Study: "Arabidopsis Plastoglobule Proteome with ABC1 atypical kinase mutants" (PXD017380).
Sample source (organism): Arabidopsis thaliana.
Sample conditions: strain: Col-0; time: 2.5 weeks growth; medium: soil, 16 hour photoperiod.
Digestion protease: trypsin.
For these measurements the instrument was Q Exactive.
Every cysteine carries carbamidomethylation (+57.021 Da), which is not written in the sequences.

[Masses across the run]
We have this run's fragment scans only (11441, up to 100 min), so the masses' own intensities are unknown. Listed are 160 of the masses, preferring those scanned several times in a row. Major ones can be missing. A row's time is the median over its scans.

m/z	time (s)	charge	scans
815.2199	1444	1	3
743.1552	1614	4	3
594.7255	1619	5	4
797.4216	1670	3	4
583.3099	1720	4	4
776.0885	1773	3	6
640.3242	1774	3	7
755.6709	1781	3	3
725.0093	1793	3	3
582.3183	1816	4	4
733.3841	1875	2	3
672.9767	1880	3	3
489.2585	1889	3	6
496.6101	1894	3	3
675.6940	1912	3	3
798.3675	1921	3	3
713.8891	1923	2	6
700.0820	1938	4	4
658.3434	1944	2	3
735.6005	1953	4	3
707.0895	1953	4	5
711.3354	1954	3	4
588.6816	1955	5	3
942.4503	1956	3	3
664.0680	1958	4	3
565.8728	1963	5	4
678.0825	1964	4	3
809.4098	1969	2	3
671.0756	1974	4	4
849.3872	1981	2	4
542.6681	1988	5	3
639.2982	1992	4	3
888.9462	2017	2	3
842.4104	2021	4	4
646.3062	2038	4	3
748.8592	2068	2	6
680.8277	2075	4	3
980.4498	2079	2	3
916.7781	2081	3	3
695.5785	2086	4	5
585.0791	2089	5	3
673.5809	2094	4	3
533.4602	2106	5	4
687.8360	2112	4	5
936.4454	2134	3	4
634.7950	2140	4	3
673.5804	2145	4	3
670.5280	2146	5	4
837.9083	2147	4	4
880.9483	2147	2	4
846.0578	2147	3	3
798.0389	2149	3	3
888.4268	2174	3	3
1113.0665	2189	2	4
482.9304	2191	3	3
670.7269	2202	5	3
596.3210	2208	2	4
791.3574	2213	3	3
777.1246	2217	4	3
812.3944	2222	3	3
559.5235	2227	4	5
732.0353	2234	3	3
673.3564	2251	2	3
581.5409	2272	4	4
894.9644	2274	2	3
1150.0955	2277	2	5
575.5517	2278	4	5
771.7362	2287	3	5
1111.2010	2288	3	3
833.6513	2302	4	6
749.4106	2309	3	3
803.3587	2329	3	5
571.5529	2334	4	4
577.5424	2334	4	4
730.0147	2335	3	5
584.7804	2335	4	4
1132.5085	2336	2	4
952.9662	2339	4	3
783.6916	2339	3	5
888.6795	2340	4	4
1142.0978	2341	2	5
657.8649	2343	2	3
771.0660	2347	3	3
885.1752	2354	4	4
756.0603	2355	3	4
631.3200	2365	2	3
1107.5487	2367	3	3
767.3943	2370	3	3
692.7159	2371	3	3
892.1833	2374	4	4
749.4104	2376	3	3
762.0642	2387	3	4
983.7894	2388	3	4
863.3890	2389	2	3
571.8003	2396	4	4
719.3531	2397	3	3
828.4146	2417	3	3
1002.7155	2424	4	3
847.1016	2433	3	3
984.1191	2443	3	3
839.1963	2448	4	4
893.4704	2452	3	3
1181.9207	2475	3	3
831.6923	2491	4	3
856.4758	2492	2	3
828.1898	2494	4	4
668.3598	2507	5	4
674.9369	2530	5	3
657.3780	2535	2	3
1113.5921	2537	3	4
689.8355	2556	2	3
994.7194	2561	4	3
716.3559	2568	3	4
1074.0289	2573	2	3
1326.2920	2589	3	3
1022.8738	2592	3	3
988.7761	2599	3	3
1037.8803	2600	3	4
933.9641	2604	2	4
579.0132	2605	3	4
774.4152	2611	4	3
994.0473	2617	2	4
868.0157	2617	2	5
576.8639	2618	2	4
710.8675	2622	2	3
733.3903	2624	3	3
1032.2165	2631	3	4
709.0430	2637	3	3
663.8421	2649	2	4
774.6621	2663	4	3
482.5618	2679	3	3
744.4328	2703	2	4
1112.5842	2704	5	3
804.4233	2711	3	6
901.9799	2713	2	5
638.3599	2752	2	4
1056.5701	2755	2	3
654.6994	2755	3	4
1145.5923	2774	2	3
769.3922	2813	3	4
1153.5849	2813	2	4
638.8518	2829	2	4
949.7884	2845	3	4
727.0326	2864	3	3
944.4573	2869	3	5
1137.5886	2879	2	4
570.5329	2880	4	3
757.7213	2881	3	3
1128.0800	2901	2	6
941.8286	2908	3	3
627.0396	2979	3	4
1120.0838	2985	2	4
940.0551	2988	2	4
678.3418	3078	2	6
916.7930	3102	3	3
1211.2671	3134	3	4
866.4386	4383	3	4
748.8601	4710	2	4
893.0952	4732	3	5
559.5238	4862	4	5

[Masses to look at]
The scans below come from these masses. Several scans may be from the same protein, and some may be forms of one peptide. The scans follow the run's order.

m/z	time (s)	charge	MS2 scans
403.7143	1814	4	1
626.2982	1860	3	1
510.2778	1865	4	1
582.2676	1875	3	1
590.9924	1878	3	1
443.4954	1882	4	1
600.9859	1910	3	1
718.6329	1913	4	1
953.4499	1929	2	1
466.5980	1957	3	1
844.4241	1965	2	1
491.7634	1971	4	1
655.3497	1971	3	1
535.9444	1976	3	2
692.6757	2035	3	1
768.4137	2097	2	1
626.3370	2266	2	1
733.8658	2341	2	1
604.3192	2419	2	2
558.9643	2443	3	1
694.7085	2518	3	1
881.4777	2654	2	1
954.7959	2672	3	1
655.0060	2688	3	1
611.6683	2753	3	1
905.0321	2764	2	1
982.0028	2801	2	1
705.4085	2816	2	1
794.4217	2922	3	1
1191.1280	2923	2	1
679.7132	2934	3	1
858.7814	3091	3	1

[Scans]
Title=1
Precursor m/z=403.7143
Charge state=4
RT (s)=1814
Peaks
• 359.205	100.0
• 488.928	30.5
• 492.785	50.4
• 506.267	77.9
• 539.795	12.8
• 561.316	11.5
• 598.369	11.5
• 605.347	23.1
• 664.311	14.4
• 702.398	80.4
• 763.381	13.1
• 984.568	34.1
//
Sequences that fit:
#1 FVEDHPGKPVFPSR 99%
From: CHD3-type chromatin-remodeling factor PICKLE (PKL, Q9S775)
Assignments: 359.205 [y3], 488.928 [y13^3], 492.785 [y9^2], 506.267 [y4], 561.316 [y10^2], 605.347 [y5], 702.398 [y6], 984.568 [y9]

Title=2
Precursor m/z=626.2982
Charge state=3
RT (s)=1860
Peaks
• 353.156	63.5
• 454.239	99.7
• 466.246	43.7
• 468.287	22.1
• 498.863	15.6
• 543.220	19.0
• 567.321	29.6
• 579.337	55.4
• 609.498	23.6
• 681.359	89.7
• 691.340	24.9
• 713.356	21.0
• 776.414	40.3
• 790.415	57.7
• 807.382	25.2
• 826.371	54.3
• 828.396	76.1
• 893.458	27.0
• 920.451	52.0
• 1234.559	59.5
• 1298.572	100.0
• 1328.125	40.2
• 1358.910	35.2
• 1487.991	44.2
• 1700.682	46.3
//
Sequences that fit:
#1 LLSHQPDEEM(ox)NLYSGK 90%
From: Calcium-dependent lipid-binding family protein (At1g48090, A0A1P8AMQ1)
Assignments: 353.156 [SHQ internal], 466.246 [LSHQ internal], 567.321 [y5], 681.359 [y6], 828.396 [y7], 920.451 [b8], 1234.559 [y11-64], 1298.572 [y11]

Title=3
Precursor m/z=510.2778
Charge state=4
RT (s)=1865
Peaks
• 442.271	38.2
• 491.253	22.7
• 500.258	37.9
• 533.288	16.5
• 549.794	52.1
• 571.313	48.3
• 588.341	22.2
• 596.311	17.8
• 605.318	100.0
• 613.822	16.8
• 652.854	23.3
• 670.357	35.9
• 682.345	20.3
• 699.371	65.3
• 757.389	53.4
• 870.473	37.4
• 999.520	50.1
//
Sequences that fit:
#1 KAEIEQLQVEISHKEEK 99%
From: Protein CROWDED NUCLEI 3 (CRWN3, Q9CA42)
Assignments: 442.271 [b4], 491.253 [y8-18^2], 500.258 [y8^2], 533.288 [y4], 549.794 [y9^2], 571.313 [b5], 605.318 [y10-17^2], 613.822 [y10^2], 670.357 [y5], 682.345 [b6-17], 699.371 [b6], 757.389 [y6], 870.473 [y7], 999.520 [y8]

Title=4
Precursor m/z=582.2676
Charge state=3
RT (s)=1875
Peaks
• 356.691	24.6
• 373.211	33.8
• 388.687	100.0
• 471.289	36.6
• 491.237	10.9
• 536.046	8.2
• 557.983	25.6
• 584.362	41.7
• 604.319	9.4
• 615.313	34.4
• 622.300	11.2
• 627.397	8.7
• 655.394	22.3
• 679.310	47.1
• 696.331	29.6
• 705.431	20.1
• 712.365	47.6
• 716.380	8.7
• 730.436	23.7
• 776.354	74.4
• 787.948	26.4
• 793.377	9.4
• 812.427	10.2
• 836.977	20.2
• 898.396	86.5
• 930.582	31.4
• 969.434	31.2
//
Sequences that fit:
#1 KSFAFDSDAPGAGM(ox)AEK 90%
From: Magnesium-chelatase subunit ChlH, chloroplastic (CHLH, Q9FNB0)
Assignments: 388.687 [y8^2], 615.313 [y7-64], 679.310 [y7], 696.331 [b6], 712.365 [y8-64], 776.354 [y8], 898.396 [b8], 969.434 [b9]

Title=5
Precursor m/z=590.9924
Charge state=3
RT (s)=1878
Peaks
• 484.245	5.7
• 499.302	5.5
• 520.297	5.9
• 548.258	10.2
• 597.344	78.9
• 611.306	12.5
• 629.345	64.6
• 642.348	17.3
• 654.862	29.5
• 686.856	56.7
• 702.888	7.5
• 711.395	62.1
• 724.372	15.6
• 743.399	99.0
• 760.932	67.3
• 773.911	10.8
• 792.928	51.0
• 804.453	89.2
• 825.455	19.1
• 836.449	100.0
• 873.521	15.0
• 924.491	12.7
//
Sequences that fit:
#1 VSVLDIRPNTKPEM(ox)R 90%
From: Calcium-dependent lipid-binding family protein (At1g48090, A0A1P8AMQ1)
Assignments: 548.258 [y4], 597.344 [y10-64^2], 629.345 [y10^2], 654.862 [y11-64^2], 686.856 [y11^2], 711.395 [y12-64^2], 743.399 [y12^2], 760.932 [y13-64^2], 792.928 [y13^2], 804.453 [y14-64^2], 836.449 [y14^2], 924.491 [y8-64]

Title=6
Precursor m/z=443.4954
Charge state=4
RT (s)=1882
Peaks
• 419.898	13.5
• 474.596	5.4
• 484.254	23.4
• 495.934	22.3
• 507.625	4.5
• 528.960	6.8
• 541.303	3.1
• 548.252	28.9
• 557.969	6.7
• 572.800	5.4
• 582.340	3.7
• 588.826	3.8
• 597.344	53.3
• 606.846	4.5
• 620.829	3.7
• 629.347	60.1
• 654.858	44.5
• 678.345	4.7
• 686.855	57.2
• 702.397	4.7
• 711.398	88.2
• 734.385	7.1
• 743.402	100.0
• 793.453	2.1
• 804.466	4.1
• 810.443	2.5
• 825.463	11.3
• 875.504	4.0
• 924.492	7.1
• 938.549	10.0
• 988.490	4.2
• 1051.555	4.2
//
The same neutral mass as scan 5, at another charge and at about the same time. Shared peaks include that scan's y4, y10^2, y11^2 and y12^2.
Sequences that fit:
#1 VSVLDIRPNTKPEM(ox)R 99%
From: Calcium-dependent lipid-binding family protein (At1g48090, A0A1P8AMQ1)
Assignments: 419.898 [y10^3], 484.254 [y4-64], 495.934 [y12^3], 528.960 [y13^3], 548.252 [y4], 557.969 [y14^3], 572.800 [y9^2], 597.344 [y10-64^2], 620.829 [y10-17^2], 629.347 [y10^2], 654.858 [y11-64^2], 678.345 [y11-17^2], 686.855 [y11^2], 711.398 [y12-64^2], 734.385 [y12-18^2], 743.402 [y12^2], 924.492 [y8-64], 988.490 [y8]

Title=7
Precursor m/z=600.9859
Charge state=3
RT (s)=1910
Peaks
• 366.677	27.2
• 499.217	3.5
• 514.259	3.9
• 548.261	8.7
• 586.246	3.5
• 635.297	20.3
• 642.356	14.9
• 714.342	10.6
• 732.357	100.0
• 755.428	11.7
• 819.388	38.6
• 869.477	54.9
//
Sequences that fit:
#1 LKAEEALNISPSAENSK 90%
From: Protein CROWDED NUCLEI 3 (CRWN3, Q9CA42)
Assignments: 366.677 [y7^2], 499.217 [PSAEN internal], 548.261 [y5], 586.246 [PSAENS internal], 635.297 [y6], 642.356 [b6], 714.342 [y7-18], 732.357 [y7], 755.428 [b7], 819.388 [y8], 869.477 [b8]

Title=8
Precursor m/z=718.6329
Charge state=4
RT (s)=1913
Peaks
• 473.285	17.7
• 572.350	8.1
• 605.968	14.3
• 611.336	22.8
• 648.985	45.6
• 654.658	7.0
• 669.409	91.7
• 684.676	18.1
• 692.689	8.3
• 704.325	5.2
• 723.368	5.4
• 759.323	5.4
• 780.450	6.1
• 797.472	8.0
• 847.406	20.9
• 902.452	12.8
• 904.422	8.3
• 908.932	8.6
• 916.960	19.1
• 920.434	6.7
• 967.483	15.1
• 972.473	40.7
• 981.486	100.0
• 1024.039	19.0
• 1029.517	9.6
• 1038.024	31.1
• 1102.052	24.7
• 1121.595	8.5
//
Sequences that fit:
#1 QNHTYRPNRPLTPQEELQPVGQIR 90%
From: Ubiquitin C-terminal hydrolase 12 (UBP12, Q9FPT1)
Assignments: 473.285 [y4], 572.350 [y5], 654.658 [b16^3], 669.409 [y6], 780.450 [y7-17], 797.472 [y7], 916.960 [b15^2], 972.473 [b16-18^2], 981.486 [b16^2], 1029.517 [b17-17^2], 1038.024 [b17^2], 1102.052 [b18^2]

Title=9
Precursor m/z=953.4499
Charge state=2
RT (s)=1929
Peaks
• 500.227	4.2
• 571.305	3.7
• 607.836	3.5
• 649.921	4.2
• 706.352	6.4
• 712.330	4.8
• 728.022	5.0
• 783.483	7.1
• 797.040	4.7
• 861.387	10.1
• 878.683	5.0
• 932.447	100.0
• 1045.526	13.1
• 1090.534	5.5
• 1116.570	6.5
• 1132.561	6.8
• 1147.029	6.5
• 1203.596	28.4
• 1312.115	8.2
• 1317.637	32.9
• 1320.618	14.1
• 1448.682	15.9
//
Sequences that fit:
#1 VSEAAMNSAIPEGSAGSTAR 90%
From: Chromatin-remodeling ATPase INO80 (INO80, Q8RXS6)
Assignments: 706.352 [y8], 861.387 [b9], 932.447 [y10], 1045.526 [y11], 1116.570 [y12], 1203.596 [y13], 1317.637 [y14], 1448.682 [y15]

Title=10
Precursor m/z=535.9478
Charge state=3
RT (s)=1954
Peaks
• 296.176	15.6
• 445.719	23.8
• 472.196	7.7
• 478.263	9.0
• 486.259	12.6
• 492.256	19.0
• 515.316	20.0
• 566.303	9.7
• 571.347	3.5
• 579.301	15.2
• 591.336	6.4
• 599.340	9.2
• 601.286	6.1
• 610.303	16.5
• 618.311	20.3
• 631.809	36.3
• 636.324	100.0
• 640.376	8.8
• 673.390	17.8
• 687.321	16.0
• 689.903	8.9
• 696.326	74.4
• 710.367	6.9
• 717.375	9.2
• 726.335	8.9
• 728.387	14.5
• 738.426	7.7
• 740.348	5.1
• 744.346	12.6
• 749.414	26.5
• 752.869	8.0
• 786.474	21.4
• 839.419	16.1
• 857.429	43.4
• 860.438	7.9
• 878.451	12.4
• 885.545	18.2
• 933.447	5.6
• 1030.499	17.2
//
Sequences that fit:
#1 LKDEIEEIGTETTK 90%
From: Protein CROWDED NUCLEI 3 (CRWN3, Q9CA42)
Assignments: 486.259 [b4], 571.347 [a5], 579.301 [y5], 599.340 [b5], 618.311 [y6-18], 636.324 [y6], 728.387 [b6], 749.414 [y7], 839.419 [b7-18], 857.429 [b7], 860.438 [y8-18], 878.451 [y8]

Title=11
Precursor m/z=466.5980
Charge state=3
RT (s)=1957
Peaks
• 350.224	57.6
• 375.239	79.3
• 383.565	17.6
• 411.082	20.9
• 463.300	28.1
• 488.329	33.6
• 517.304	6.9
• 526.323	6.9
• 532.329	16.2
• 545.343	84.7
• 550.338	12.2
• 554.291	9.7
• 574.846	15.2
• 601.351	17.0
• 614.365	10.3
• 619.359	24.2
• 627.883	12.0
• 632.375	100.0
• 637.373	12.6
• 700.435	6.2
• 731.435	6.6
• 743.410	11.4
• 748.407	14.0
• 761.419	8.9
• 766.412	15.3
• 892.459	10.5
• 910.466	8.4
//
Sequences that fit:
#1 VHLISSESGLTVR 98%
From: Calcium-dependent lipid-binding family protein (At1g48090, A0A1P8AMQ1)
Assignments: 350.224 [b3], 375.239 [y3], 463.300 [b4], 532.329 [b5-18], 545.343 [y5], 550.338 [b5], 614.365 [y6-18], 619.359 [b6-18], 632.375 [y6], 637.373 [b6], 743.410 [y7-18], 748.407 [b7-18], 761.419 [y7], 766.412 [b7], 892.459 [b9-18], 910.466 [b9]

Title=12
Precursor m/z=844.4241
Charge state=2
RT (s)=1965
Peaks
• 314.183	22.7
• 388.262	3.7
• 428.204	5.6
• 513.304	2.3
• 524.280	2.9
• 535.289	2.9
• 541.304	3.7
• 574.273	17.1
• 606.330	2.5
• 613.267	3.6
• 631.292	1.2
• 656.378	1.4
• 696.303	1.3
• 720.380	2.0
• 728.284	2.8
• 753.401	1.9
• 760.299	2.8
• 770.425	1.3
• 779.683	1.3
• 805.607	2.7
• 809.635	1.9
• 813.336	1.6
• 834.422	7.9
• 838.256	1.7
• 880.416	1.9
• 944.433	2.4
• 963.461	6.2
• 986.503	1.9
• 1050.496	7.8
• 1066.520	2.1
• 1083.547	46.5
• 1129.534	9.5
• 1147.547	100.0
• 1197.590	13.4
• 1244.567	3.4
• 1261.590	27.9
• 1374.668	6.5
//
Sequences that fit:
#1 LAELNPSENNAM(ox)ALGK 99%
From: At1g80930/F23A5_23 (At1g80930, Q9SAG7)
Assignments: 388.262 [y4], 513.304 [a5], 524.280 [b5-17], 535.289 [y5], 541.304 [b5], 574.273 [y11^2], 606.330 [y6], 631.292 [y12^2], 656.378 [y7-64], 720.380 [y7], 770.425 [y8-64], 834.422 [y8], 963.461 [y9], 1050.496 [y10], 1083.547 [y11-64], 1129.534 [y11-18], 1147.547 [y11], 1197.590 [y12-64], 1244.567 [y12-17], 1261.590 [y12], 1374.668 [y13]

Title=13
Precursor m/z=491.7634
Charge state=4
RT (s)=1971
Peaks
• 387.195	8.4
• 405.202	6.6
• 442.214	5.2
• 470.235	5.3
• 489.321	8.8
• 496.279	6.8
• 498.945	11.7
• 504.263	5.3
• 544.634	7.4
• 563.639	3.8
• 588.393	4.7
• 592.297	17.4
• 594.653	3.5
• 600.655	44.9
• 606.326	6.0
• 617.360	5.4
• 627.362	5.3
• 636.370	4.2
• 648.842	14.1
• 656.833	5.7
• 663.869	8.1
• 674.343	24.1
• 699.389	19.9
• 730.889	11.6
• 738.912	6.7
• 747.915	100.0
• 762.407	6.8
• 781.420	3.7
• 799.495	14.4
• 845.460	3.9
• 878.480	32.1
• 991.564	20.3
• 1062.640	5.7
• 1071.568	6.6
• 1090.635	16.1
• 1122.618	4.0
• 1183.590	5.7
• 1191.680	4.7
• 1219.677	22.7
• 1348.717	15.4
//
Sequences that fit:
#1 FQGHPAVRPELDLVEEK 99%
From: At1g80930/F23A5_23 (At1g80930, Q9SAG7)
Assignments: 387.195 [y3-18], 405.202 [y3], 498.945 [y13^3], 504.263 [y4], 544.634 [y14^3], 563.639 [b15^3], 606.326 [y16^3], 617.360 [y5], 663.869 [y11^2], 674.343 [b12^2], 699.389 [y12^2], 730.889 [b13^2], 738.912 [y13-18^2], 747.915 [y13^2], 845.460 [y7], 1071.568 [y9]

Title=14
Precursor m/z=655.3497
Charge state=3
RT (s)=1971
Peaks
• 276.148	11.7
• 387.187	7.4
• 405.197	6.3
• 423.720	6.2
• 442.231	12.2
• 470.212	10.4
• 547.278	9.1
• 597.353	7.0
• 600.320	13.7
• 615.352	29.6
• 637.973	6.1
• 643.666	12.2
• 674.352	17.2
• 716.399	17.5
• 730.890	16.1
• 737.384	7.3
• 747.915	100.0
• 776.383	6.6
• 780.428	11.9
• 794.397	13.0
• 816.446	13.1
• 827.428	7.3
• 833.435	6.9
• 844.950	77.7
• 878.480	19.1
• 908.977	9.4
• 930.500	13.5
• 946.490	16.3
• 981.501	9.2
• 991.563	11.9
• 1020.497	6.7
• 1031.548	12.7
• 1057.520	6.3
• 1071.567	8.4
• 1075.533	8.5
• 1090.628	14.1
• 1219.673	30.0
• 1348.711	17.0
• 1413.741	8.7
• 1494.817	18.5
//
Same neutral mass as scan 13, at another charge and at about the same time. Recurring here: scan 13's b12^2, b13^2, y3, y9 and y13^2.
Sequences that fit:
#1 FQGHPAVRPELDLVEEK 99%
From: At1g80930/F23A5_23 (At1g80930, Q9SAG7)
Assignments: 387.187 [y3-18], 405.197 [y3], 470.212 [b4], 600.320 [y5-17], 674.352 [b12^2], 730.890 [b13^2], 737.384 [b7], 747.915 [y13^2], 780.428 [b14^2], 816.446 [y14^2], 844.950 [b15^2], 908.977 [y16^2], 1071.567 [y9], 1494.817 [y13]
Probably mixed in: HVLWSNGPETETPTVGNK/3 at m/z 656.00, with 615.352 [y6], 716.399 [y7], 794.397 [b7], 946.490 [y9], 1020.497 [b9], 1075.533 [y10]

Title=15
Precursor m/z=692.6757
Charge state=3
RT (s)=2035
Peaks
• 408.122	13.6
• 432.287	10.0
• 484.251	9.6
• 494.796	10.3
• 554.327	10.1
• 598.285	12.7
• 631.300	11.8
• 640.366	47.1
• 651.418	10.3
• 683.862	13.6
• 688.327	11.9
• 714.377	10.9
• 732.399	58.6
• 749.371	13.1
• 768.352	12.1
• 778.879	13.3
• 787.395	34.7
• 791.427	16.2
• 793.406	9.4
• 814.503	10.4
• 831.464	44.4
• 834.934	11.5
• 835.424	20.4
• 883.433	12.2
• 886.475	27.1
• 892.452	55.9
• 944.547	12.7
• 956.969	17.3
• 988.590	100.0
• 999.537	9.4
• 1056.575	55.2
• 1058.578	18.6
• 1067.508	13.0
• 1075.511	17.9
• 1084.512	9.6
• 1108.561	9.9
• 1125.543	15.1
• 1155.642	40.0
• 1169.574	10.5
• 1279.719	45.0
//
Sequences that fit:
#1 YEDSTSNPGHPFAAGITLAK 90%
From: Calcium-dependent lipid-binding family protein (At1g48090, A0A1P8AMQ1)
Assignments: 432.287 [y4], 494.796 [y10^2], 554.327 [y11-18^2], 640.366 [y13^2], 732.399 [y15-17^2], 791.427 [y16^2], 834.934 [y17^2], 883.433 [y18-18^2], 892.452 [y18^2], 956.969 [y19^2], 988.590 [y10], 1279.719 [y13]
Probably mixed in: TQVGLVVESAEPR/2 at m/z 692.88, with 688.327 [y6], 787.395 [y7], 1056.575 [y10], 1155.642 [y11]

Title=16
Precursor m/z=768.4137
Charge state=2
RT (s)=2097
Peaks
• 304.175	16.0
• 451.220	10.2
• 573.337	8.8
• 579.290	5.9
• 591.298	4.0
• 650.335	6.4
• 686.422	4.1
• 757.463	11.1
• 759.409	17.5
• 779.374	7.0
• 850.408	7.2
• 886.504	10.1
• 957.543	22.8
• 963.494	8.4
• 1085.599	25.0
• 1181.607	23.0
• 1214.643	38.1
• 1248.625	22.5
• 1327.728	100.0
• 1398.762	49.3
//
Sequences that fit:
#1 HALEQAEALGIDIR 99%
From: Magnesium-chelatase subunit ChlH, chloroplastic (CHLH, Q9FNB0)
Assignments: 304.175 [b3-18], 573.337 [y5], 579.290 [b5], 650.335 [b6], 686.422 [y6], 757.463 [y7], 759.409 [p-18^2], 779.374 [b7], 850.408 [b8], 886.504 [y8], 957.543 [y9], 963.494 [b9], 1085.599 [y10], 1214.643 [y11], 1248.625 [b12], 1327.728 [y12], 1398.762 [y13]

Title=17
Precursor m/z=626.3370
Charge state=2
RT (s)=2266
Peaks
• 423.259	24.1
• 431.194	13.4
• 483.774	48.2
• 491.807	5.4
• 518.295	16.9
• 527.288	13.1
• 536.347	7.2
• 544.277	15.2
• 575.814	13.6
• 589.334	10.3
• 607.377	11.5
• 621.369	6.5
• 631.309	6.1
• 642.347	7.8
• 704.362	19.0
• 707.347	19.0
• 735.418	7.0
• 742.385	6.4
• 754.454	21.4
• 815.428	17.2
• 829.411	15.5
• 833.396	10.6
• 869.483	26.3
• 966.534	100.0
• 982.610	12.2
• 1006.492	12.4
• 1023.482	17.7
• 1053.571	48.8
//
Sequences that fit:
#1 TPSPDFAIYIK 99%
From: Phosphoethanolamine N-methyltransferase 3 (NMT3, Q9C6B9)
Assignments: 423.259 [y3], 431.194 [PDFA internal], 483.774 [y8^2], 527.288 [y9^2], 536.347 [y4], 544.277 [PDFAI internal], 575.814 [y10^2], 707.347 [PDFAIY internal], 754.454 [y6], 829.411 [b8], 869.483 [y7], 966.534 [y8], 1053.571 [y9]

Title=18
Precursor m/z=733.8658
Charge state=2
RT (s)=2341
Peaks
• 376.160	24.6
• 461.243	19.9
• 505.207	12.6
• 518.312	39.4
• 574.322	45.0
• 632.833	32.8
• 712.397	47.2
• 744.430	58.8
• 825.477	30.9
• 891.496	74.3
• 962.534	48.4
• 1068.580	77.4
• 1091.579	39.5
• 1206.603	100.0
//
Sequences that fit:
#1 M(ox)LDEAFGILQDAK 99%
From: Pentatricopeptide repeat-containing protein MRL1, chloroplastic (MRL1, Q0WLC6)
Assignments: 376.160 [b3], 461.243 [y4], 505.207 [b4], 574.322 [y5], 744.430 [y7], 891.496 [y8], 962.534 [y9], 1091.579 [y10], 1206.603 [y11]

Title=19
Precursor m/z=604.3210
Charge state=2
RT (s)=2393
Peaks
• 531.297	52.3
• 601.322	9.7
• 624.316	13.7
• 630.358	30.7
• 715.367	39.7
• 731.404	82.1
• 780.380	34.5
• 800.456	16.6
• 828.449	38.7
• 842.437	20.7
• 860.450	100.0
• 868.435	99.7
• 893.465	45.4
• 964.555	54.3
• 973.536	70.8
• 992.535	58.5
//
Sequences that fit:
#1 SFIETVLENR 99%
From: hypothetical protein (AT9943_LOCUS16453, A0A7G2F6V5)
Assignments: 630.358 [y5], 731.404 [y6], 842.437 [y7-18], 860.450 [y7], 973.536 [y8]

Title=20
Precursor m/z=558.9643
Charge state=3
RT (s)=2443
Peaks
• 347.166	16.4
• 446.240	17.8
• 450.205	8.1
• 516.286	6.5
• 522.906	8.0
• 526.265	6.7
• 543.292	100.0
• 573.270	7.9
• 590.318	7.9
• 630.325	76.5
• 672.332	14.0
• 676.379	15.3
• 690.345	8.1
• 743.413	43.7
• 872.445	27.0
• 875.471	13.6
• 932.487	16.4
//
Sequences that fit:
#1 LVADFGSLELSPVDGR 90%
From: Protein REDUCED CHLOROPLAST COVERAGE 1 (REC1, F4HS99) (or a close relative)
Assignments: 347.166 [y3], 446.240 [y4], 526.265 [y5-17], 543.292 [y5], 630.325 [y6], 672.332 [b7-18], 690.345 [b7], 743.413 [y7], 872.445 [y8], 932.487 [b9]

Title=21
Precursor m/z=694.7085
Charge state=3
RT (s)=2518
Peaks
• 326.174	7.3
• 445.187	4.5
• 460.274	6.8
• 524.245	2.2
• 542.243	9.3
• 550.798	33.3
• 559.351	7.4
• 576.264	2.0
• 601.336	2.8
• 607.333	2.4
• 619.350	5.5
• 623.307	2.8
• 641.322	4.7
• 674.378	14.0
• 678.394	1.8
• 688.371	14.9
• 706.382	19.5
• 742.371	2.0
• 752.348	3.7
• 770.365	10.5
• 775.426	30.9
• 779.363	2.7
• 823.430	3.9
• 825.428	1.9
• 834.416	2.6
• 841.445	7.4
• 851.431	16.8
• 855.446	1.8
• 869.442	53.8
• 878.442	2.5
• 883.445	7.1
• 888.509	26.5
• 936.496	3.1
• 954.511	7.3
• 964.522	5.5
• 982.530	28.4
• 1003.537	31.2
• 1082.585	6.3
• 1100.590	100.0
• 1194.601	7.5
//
Sequences that fit:
#1 KFETLSYLPDLTDVELAK 99%
From: Ribulose bisphosphate carboxylase small subunit 1B, chloroplastic (RBCS-1B, P10796)
Assignments: 326.174 [LPD internal], 460.274 [y4], 550.798 [y10^2], 559.351 [y5], 601.336 [b5-18], 607.333 [y11^2], 619.350 [b5], 641.322 [PDLTDV internal], 674.378 [y6], 688.371 [b6-18], 706.382 [b6], 775.426 [y7], 841.445 [a7], 851.431 [b7-18], 869.442 [b7], 888.509 [y8], 964.522 [b8-18], 982.530 [b8], 1003.537 [y9], 1082.585 [y10-18], 1100.590 [y10], 1194.601 [b10]

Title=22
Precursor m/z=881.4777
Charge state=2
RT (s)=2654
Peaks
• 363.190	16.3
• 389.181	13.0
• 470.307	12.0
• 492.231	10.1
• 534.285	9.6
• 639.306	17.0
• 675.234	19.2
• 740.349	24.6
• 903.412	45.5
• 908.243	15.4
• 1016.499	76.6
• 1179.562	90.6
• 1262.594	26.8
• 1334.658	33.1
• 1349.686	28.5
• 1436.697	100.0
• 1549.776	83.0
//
Sequences that fit:
#1 LVLSGLYLYTFESEK 90%
From: Calcium-dependent lipid-binding family protein (At1g48090, A0A1P8AMQ1)
Assignments: 363.190 [y3], 492.231 [y4], 639.306 [y5], 740.349 [y6], 903.412 [y7], 1016.499 [y8], 1179.562 [y9], 1349.686 [y11], 1436.697 [y12], 1549.776 [y13]

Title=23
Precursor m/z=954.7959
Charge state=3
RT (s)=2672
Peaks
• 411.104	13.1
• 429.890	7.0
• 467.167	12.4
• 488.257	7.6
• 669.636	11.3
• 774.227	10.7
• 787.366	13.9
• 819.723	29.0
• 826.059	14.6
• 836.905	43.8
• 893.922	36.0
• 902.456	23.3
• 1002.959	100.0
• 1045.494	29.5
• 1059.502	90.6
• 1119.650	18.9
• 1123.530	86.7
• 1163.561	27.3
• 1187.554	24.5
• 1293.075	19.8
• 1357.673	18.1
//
Sequences that fit:
#1 NHDGIAQHWGSLQLDNTSTPLEAETK 60%
From: Polynucleotidyl transferase, ribonuclease H-like superfamily protein (At2g13980, Q9ZPU0), if the peptide is right
Assignments: 488.257 [y9^2], 836.905 [b15^2], 893.922 [b16^2], 902.456 [y17^2]

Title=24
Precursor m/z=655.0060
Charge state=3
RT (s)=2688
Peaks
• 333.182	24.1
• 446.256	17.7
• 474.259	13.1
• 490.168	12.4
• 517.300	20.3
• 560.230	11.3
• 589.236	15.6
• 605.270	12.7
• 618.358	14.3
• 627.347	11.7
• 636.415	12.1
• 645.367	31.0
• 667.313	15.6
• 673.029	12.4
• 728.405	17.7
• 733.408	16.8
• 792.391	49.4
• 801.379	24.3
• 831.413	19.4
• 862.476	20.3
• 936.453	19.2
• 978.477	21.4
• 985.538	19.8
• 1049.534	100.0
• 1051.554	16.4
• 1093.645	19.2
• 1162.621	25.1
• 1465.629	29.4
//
Sequences that fit:
#1 LVVMDNELGSLM(ox)QALEGK 90%
From: Magnesium-chelatase subunit ChlH, chloroplastic (CHLH, Q9FNB0)
Assignments: 333.182 [y3], 446.256 [y4], 517.300 [y5], 627.347 [y6-18], 645.367 [y6], 792.391 [y7], 801.379 [b7], 985.538 [y10-64], 1049.534 [y10], 1162.621 [y11]

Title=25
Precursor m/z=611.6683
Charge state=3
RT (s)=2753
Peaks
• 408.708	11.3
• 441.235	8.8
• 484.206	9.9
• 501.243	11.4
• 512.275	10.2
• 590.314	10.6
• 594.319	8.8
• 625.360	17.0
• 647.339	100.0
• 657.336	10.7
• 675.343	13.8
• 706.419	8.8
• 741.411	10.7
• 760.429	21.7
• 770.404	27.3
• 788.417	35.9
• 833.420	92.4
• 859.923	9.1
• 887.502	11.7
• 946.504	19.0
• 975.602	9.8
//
Sequences that fit:
#1 YPETIALVLWGTDNIK 90%
From: Magnesium-chelatase subunit ChlH, chloroplastic (CHLH, Q9FNB0)
Assignments: 441.235 [PETI internal], 512.275 [PETIA internal], 590.314 [y5], 625.360 [PETIAL internal], 647.339 [y6], 657.336 [b6-18], 675.343 [b6], 760.429 [a7], 770.404 [b7-18], 788.417 [b7], 833.420 [y7], 887.502 [b8], 946.504 [y8]

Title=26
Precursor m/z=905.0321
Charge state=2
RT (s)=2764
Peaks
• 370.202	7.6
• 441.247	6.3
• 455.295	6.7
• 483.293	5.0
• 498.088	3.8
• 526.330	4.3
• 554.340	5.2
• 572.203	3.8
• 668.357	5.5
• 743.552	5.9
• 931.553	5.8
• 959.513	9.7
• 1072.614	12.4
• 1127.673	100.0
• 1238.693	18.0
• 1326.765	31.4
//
Sequences that fit:
#1 GIIGAAAQPVSGVLDLLSK 60%
From: Calcium-dependent lipid-binding family protein (At1g48090, A0A1P8AMQ1), if the peptide is right
Assignments: 483.293 [b6], 554.340 [b7], 931.553 [y9], 1127.673 [y11], 1238.693 [y12-17], 1326.765 [y13]

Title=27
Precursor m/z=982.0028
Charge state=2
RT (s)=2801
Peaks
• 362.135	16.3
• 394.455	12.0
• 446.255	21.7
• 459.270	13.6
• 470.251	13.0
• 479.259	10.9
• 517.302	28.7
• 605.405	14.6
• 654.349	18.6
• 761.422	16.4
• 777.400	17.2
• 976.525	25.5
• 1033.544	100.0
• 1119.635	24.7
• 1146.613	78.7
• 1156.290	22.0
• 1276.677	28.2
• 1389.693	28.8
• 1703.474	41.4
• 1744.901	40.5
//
Sequences that fit:
#1 LVVM(ox)DNELGSLMQALEGK 90%
From: Magnesium-chelatase subunit ChlH, chloroplastic (CHLH, Q9FNB0)
Assignments: 446.255 [y4], 459.270 [b4], 517.302 [y5], 976.525 [y9], 1033.544 [y10], 1146.613 [y11], 1389.693 [y13]

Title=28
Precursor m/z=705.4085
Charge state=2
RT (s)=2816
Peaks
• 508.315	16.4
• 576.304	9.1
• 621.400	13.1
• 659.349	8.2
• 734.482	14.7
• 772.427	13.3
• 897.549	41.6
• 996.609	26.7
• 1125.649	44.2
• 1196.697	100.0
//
Sequences that fit:
#1 NVAEVYLLTIFK 99%
From: Pentatricopeptide repeat-containing protein MRL1, chloroplastic (MRL1, Q0WLC6)
Assignments: 508.315 [y4], 621.400 [y5], 734.482 [y6], 897.549 [y7], 996.609 [y8], 1125.649 [y9], 1196.697 [y10]

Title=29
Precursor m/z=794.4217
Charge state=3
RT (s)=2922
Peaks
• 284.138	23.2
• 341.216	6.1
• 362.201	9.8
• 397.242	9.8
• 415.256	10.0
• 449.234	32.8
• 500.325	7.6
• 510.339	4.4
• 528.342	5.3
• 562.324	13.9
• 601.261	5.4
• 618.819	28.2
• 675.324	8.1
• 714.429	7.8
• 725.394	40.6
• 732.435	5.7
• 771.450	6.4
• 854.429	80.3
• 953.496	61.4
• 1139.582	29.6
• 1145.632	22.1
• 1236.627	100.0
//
Sequences that fit:
#1 LTSLLGFGINEPWVEYLSNTK 99%
From: Magnesium-chelatase subunit ChlH, chloroplastic (CHLH, Q9FNB0)
Assignments: 284.138 [PW internal], 362.201 [y3], 397.242 [b4-18], 415.256 [b4], 449.234 [y4], 528.342 [b5], 562.324 [y5], 618.819 [y10^2], 714.429 [b7-18], 725.394 [y6], 732.435 [b7], 771.450 [b8-18], 854.429 [y7], 953.496 [y8], 1139.582 [y9], 1145.632 [b11], 1236.627 [y10]

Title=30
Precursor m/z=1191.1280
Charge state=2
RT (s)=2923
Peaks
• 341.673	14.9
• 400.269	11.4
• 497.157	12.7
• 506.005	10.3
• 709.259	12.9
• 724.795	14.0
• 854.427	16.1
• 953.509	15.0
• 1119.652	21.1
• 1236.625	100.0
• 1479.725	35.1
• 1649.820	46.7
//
Same neutral mass as scan 29, at another charge and at about the same time. Shared peaks include scan 29's y7, y8 and y10.
Sequences that fit:
#1 LTSLLGFGINEPWVEYLSNTK 90%
From: Magnesium-chelatase subunit ChlH, chloroplastic (CHLH, Q9FNB0)
Assignments: 854.427 [y7], 953.509 [y8], 1236.625 [y10], 1479.725 [y12], 1649.820 [y14]

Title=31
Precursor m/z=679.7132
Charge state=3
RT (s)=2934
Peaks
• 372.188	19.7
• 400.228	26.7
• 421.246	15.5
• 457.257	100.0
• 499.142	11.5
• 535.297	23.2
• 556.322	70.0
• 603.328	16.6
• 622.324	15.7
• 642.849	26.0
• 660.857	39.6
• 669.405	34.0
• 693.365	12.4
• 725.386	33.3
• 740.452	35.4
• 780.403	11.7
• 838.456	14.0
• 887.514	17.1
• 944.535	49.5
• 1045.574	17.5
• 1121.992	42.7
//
Sequences that fit:
#1 (pyro)-QPIVNSAVSLTGFALVGGPAR 99%
From: Magnesium-chelatase subunit ChlH, chloroplastic (CHLH, Q9FNB0)
Assignments: 372.188 [VNSA internal], 400.228 [y4], 421.246 [b4], 457.257 [y5], 535.297 [b5], 556.322 [y6], 622.324 [b6], 669.405 [y7], 693.365 [b7], 740.452 [y8], 887.514 [y9], 944.535 [y10], 1045.574 [y11]

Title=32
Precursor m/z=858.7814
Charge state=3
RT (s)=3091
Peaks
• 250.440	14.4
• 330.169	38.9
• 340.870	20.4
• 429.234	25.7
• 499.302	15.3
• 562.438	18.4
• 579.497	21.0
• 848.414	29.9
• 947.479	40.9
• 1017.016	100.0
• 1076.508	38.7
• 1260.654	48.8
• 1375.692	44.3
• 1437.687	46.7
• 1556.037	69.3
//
Sequences that fit:
#1 TIDVLSAADSIIDALEVAEDETKR 90%
From: hypothetical protein (AT9943_LOCUS11677, A0A7G2EPF5)
Assignments: 330.169 [b3], 429.234 [b4], 848.414 [y7], 947.479 [y8], 1017.016 [y19^2], 1076.508 [y9], 1260.654 [y11], 1375.692 [y12]

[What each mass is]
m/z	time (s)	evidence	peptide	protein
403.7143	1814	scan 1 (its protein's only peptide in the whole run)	FVEDHPGKPVFPSR	PKL (rests on one peptide)
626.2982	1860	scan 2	LLSHQPDEEM(ox)NLYSGK	Calcium-dependent lipid-binding family protein (A0A1P8AMQ1)
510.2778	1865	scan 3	KAEIEQLQVEISHKEEK	CRWN3
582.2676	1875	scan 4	KSFAFDSDAPGAGM(ox)AEK	CHLH
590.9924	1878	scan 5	VSVLDIRPNTKPEM(ox)R	Calcium-dependent lipid-binding family protein (A0A1P8AMQ1)
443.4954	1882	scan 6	VSVLDIRPNTKPEM(ox)R	Calcium-dependent lipid-binding family protein (A0A1P8AMQ1)
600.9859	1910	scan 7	LKAEEALNISPSAENSK	CRWN3
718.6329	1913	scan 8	QNHTYRPNRPLTPQEELQPVGQIR	UBP12
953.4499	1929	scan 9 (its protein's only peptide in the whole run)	VSEAAMNSAIPEGSAGSTAR	INO80 (rests on one peptide)
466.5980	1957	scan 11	VHLISSESGLTVR	Calcium-dependent lipid-binding family protein (A0A1P8AMQ1)
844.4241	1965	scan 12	LAELNPSENNAM(ox)ALGK	At1g80930/F23A5_23 (Q9SAG7)
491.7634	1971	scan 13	FQGHPAVRPELDLVEEK	At1g80930/F23A5_23 (Q9SAG7)
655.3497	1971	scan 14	FQGHPAVRPELDLVEEK	At1g80930/F23A5_23 (Q9SAG7)
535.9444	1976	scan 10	LKDEIEEIGTETTK	CRWN3
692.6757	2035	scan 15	YEDSTSNPGHPFAAGITLAK	Calcium-dependent lipid-binding family protein (A0A1P8AMQ1)
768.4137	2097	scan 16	HALEQAEALGIDIR	CHLH
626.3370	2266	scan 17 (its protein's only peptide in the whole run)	TPSPDFAIYIK	NMT3 (rests on one peptide)
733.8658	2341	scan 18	M(ox)LDEAFGILQDAK	MRL1
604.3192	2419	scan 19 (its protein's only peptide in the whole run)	SFIETVLENR	hypothetical protein (A0A7G2F6V5) (rests on one peptide)
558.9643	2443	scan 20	LVADFGSLELSPVDGR	REC1 (or a close relative)
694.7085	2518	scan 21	KFETLSYLPDLTDVELAK	RBCS-1B
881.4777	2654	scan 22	LVLSGLYLYTFESEK	Calcium-dependent lipid-binding family protein (A0A1P8AMQ1)
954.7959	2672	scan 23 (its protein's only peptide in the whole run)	NHDGIAQHWGSLQLDNTSTPLEAETK (uncertain)	Polynucleotidyl transferase, ribonuclease H-like superfamily protein (Q9ZPU0), if the peptide is right (rests on one peptide)
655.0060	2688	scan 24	LVVMDNELGSLM(ox)QALEGK	CHLH
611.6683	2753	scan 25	YPETIALVLWGTDNIK	CHLH
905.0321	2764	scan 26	GIIGAAAQPVSGVLDLLSK (uncertain)	Calcium-dependent lipid-binding family protein (A0A1P8AMQ1), if the peptide is right
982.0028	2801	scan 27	LVVM(ox)DNELGSLMQALEGK	CHLH
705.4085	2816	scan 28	NVAEVYLLTIFK	MRL1
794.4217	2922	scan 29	LTSLLGFGINEPWVEYLSNTK	CHLH
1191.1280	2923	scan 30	LTSLLGFGINEPWVEYLSNTK	CHLH
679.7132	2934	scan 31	(pyro)-QPIVNSAVSLTGFALVGGPAR	CHLH
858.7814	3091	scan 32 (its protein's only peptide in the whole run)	TIDVLSAADSIIDALEVAEDETKR	hypothetical protein (A0A7G2EPF5) (rests on one peptide)

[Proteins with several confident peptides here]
- Scans 2, 5, 6, 11, 15 and 22: 5 peptides of Calcium-dependent lipid-binding family protein (At1g48090, A0A1P8AMQ1). These scans cover residues 181-200, 519-534, 899-913, 1057-1069 and 1669-1683 of its 4173 residues. Scan 26 may belong here too.
- Scans 3, 7 and 10: 3 peptides of Protein CROWDED NUCLEI 3 (CRWN3, Q9CA42). These scans cover residues 386-402, 462-475 and 755-771 of its 1085 residues.
- Scans 4, 16, 24, 25, 27, 29, 30 and 31: 6 peptides of Magnesium-chelatase subunit ChlH, chloroplastic (CHLH, Q9FNB0). These scans cover residues 380-400, 906-926, 948-965, 1024-1039, 1123-1136 and 1177-1193 of its 1381 residues.
- Scans 12, 13 and 14: 2 peptides of At1g80930/F23A5_23 (At1g80930, Q9SAG7). These scans cover residues 313-328 and 547-563 of its 900 residues.
- Scans 18 and 28: 2 peptides of Pentatricopeptide repeat-containing protein MRL1, chloroplastic (MRL1, Q0WLC6). These scans cover residues 694-706 and 962-973 of its 1089 residues.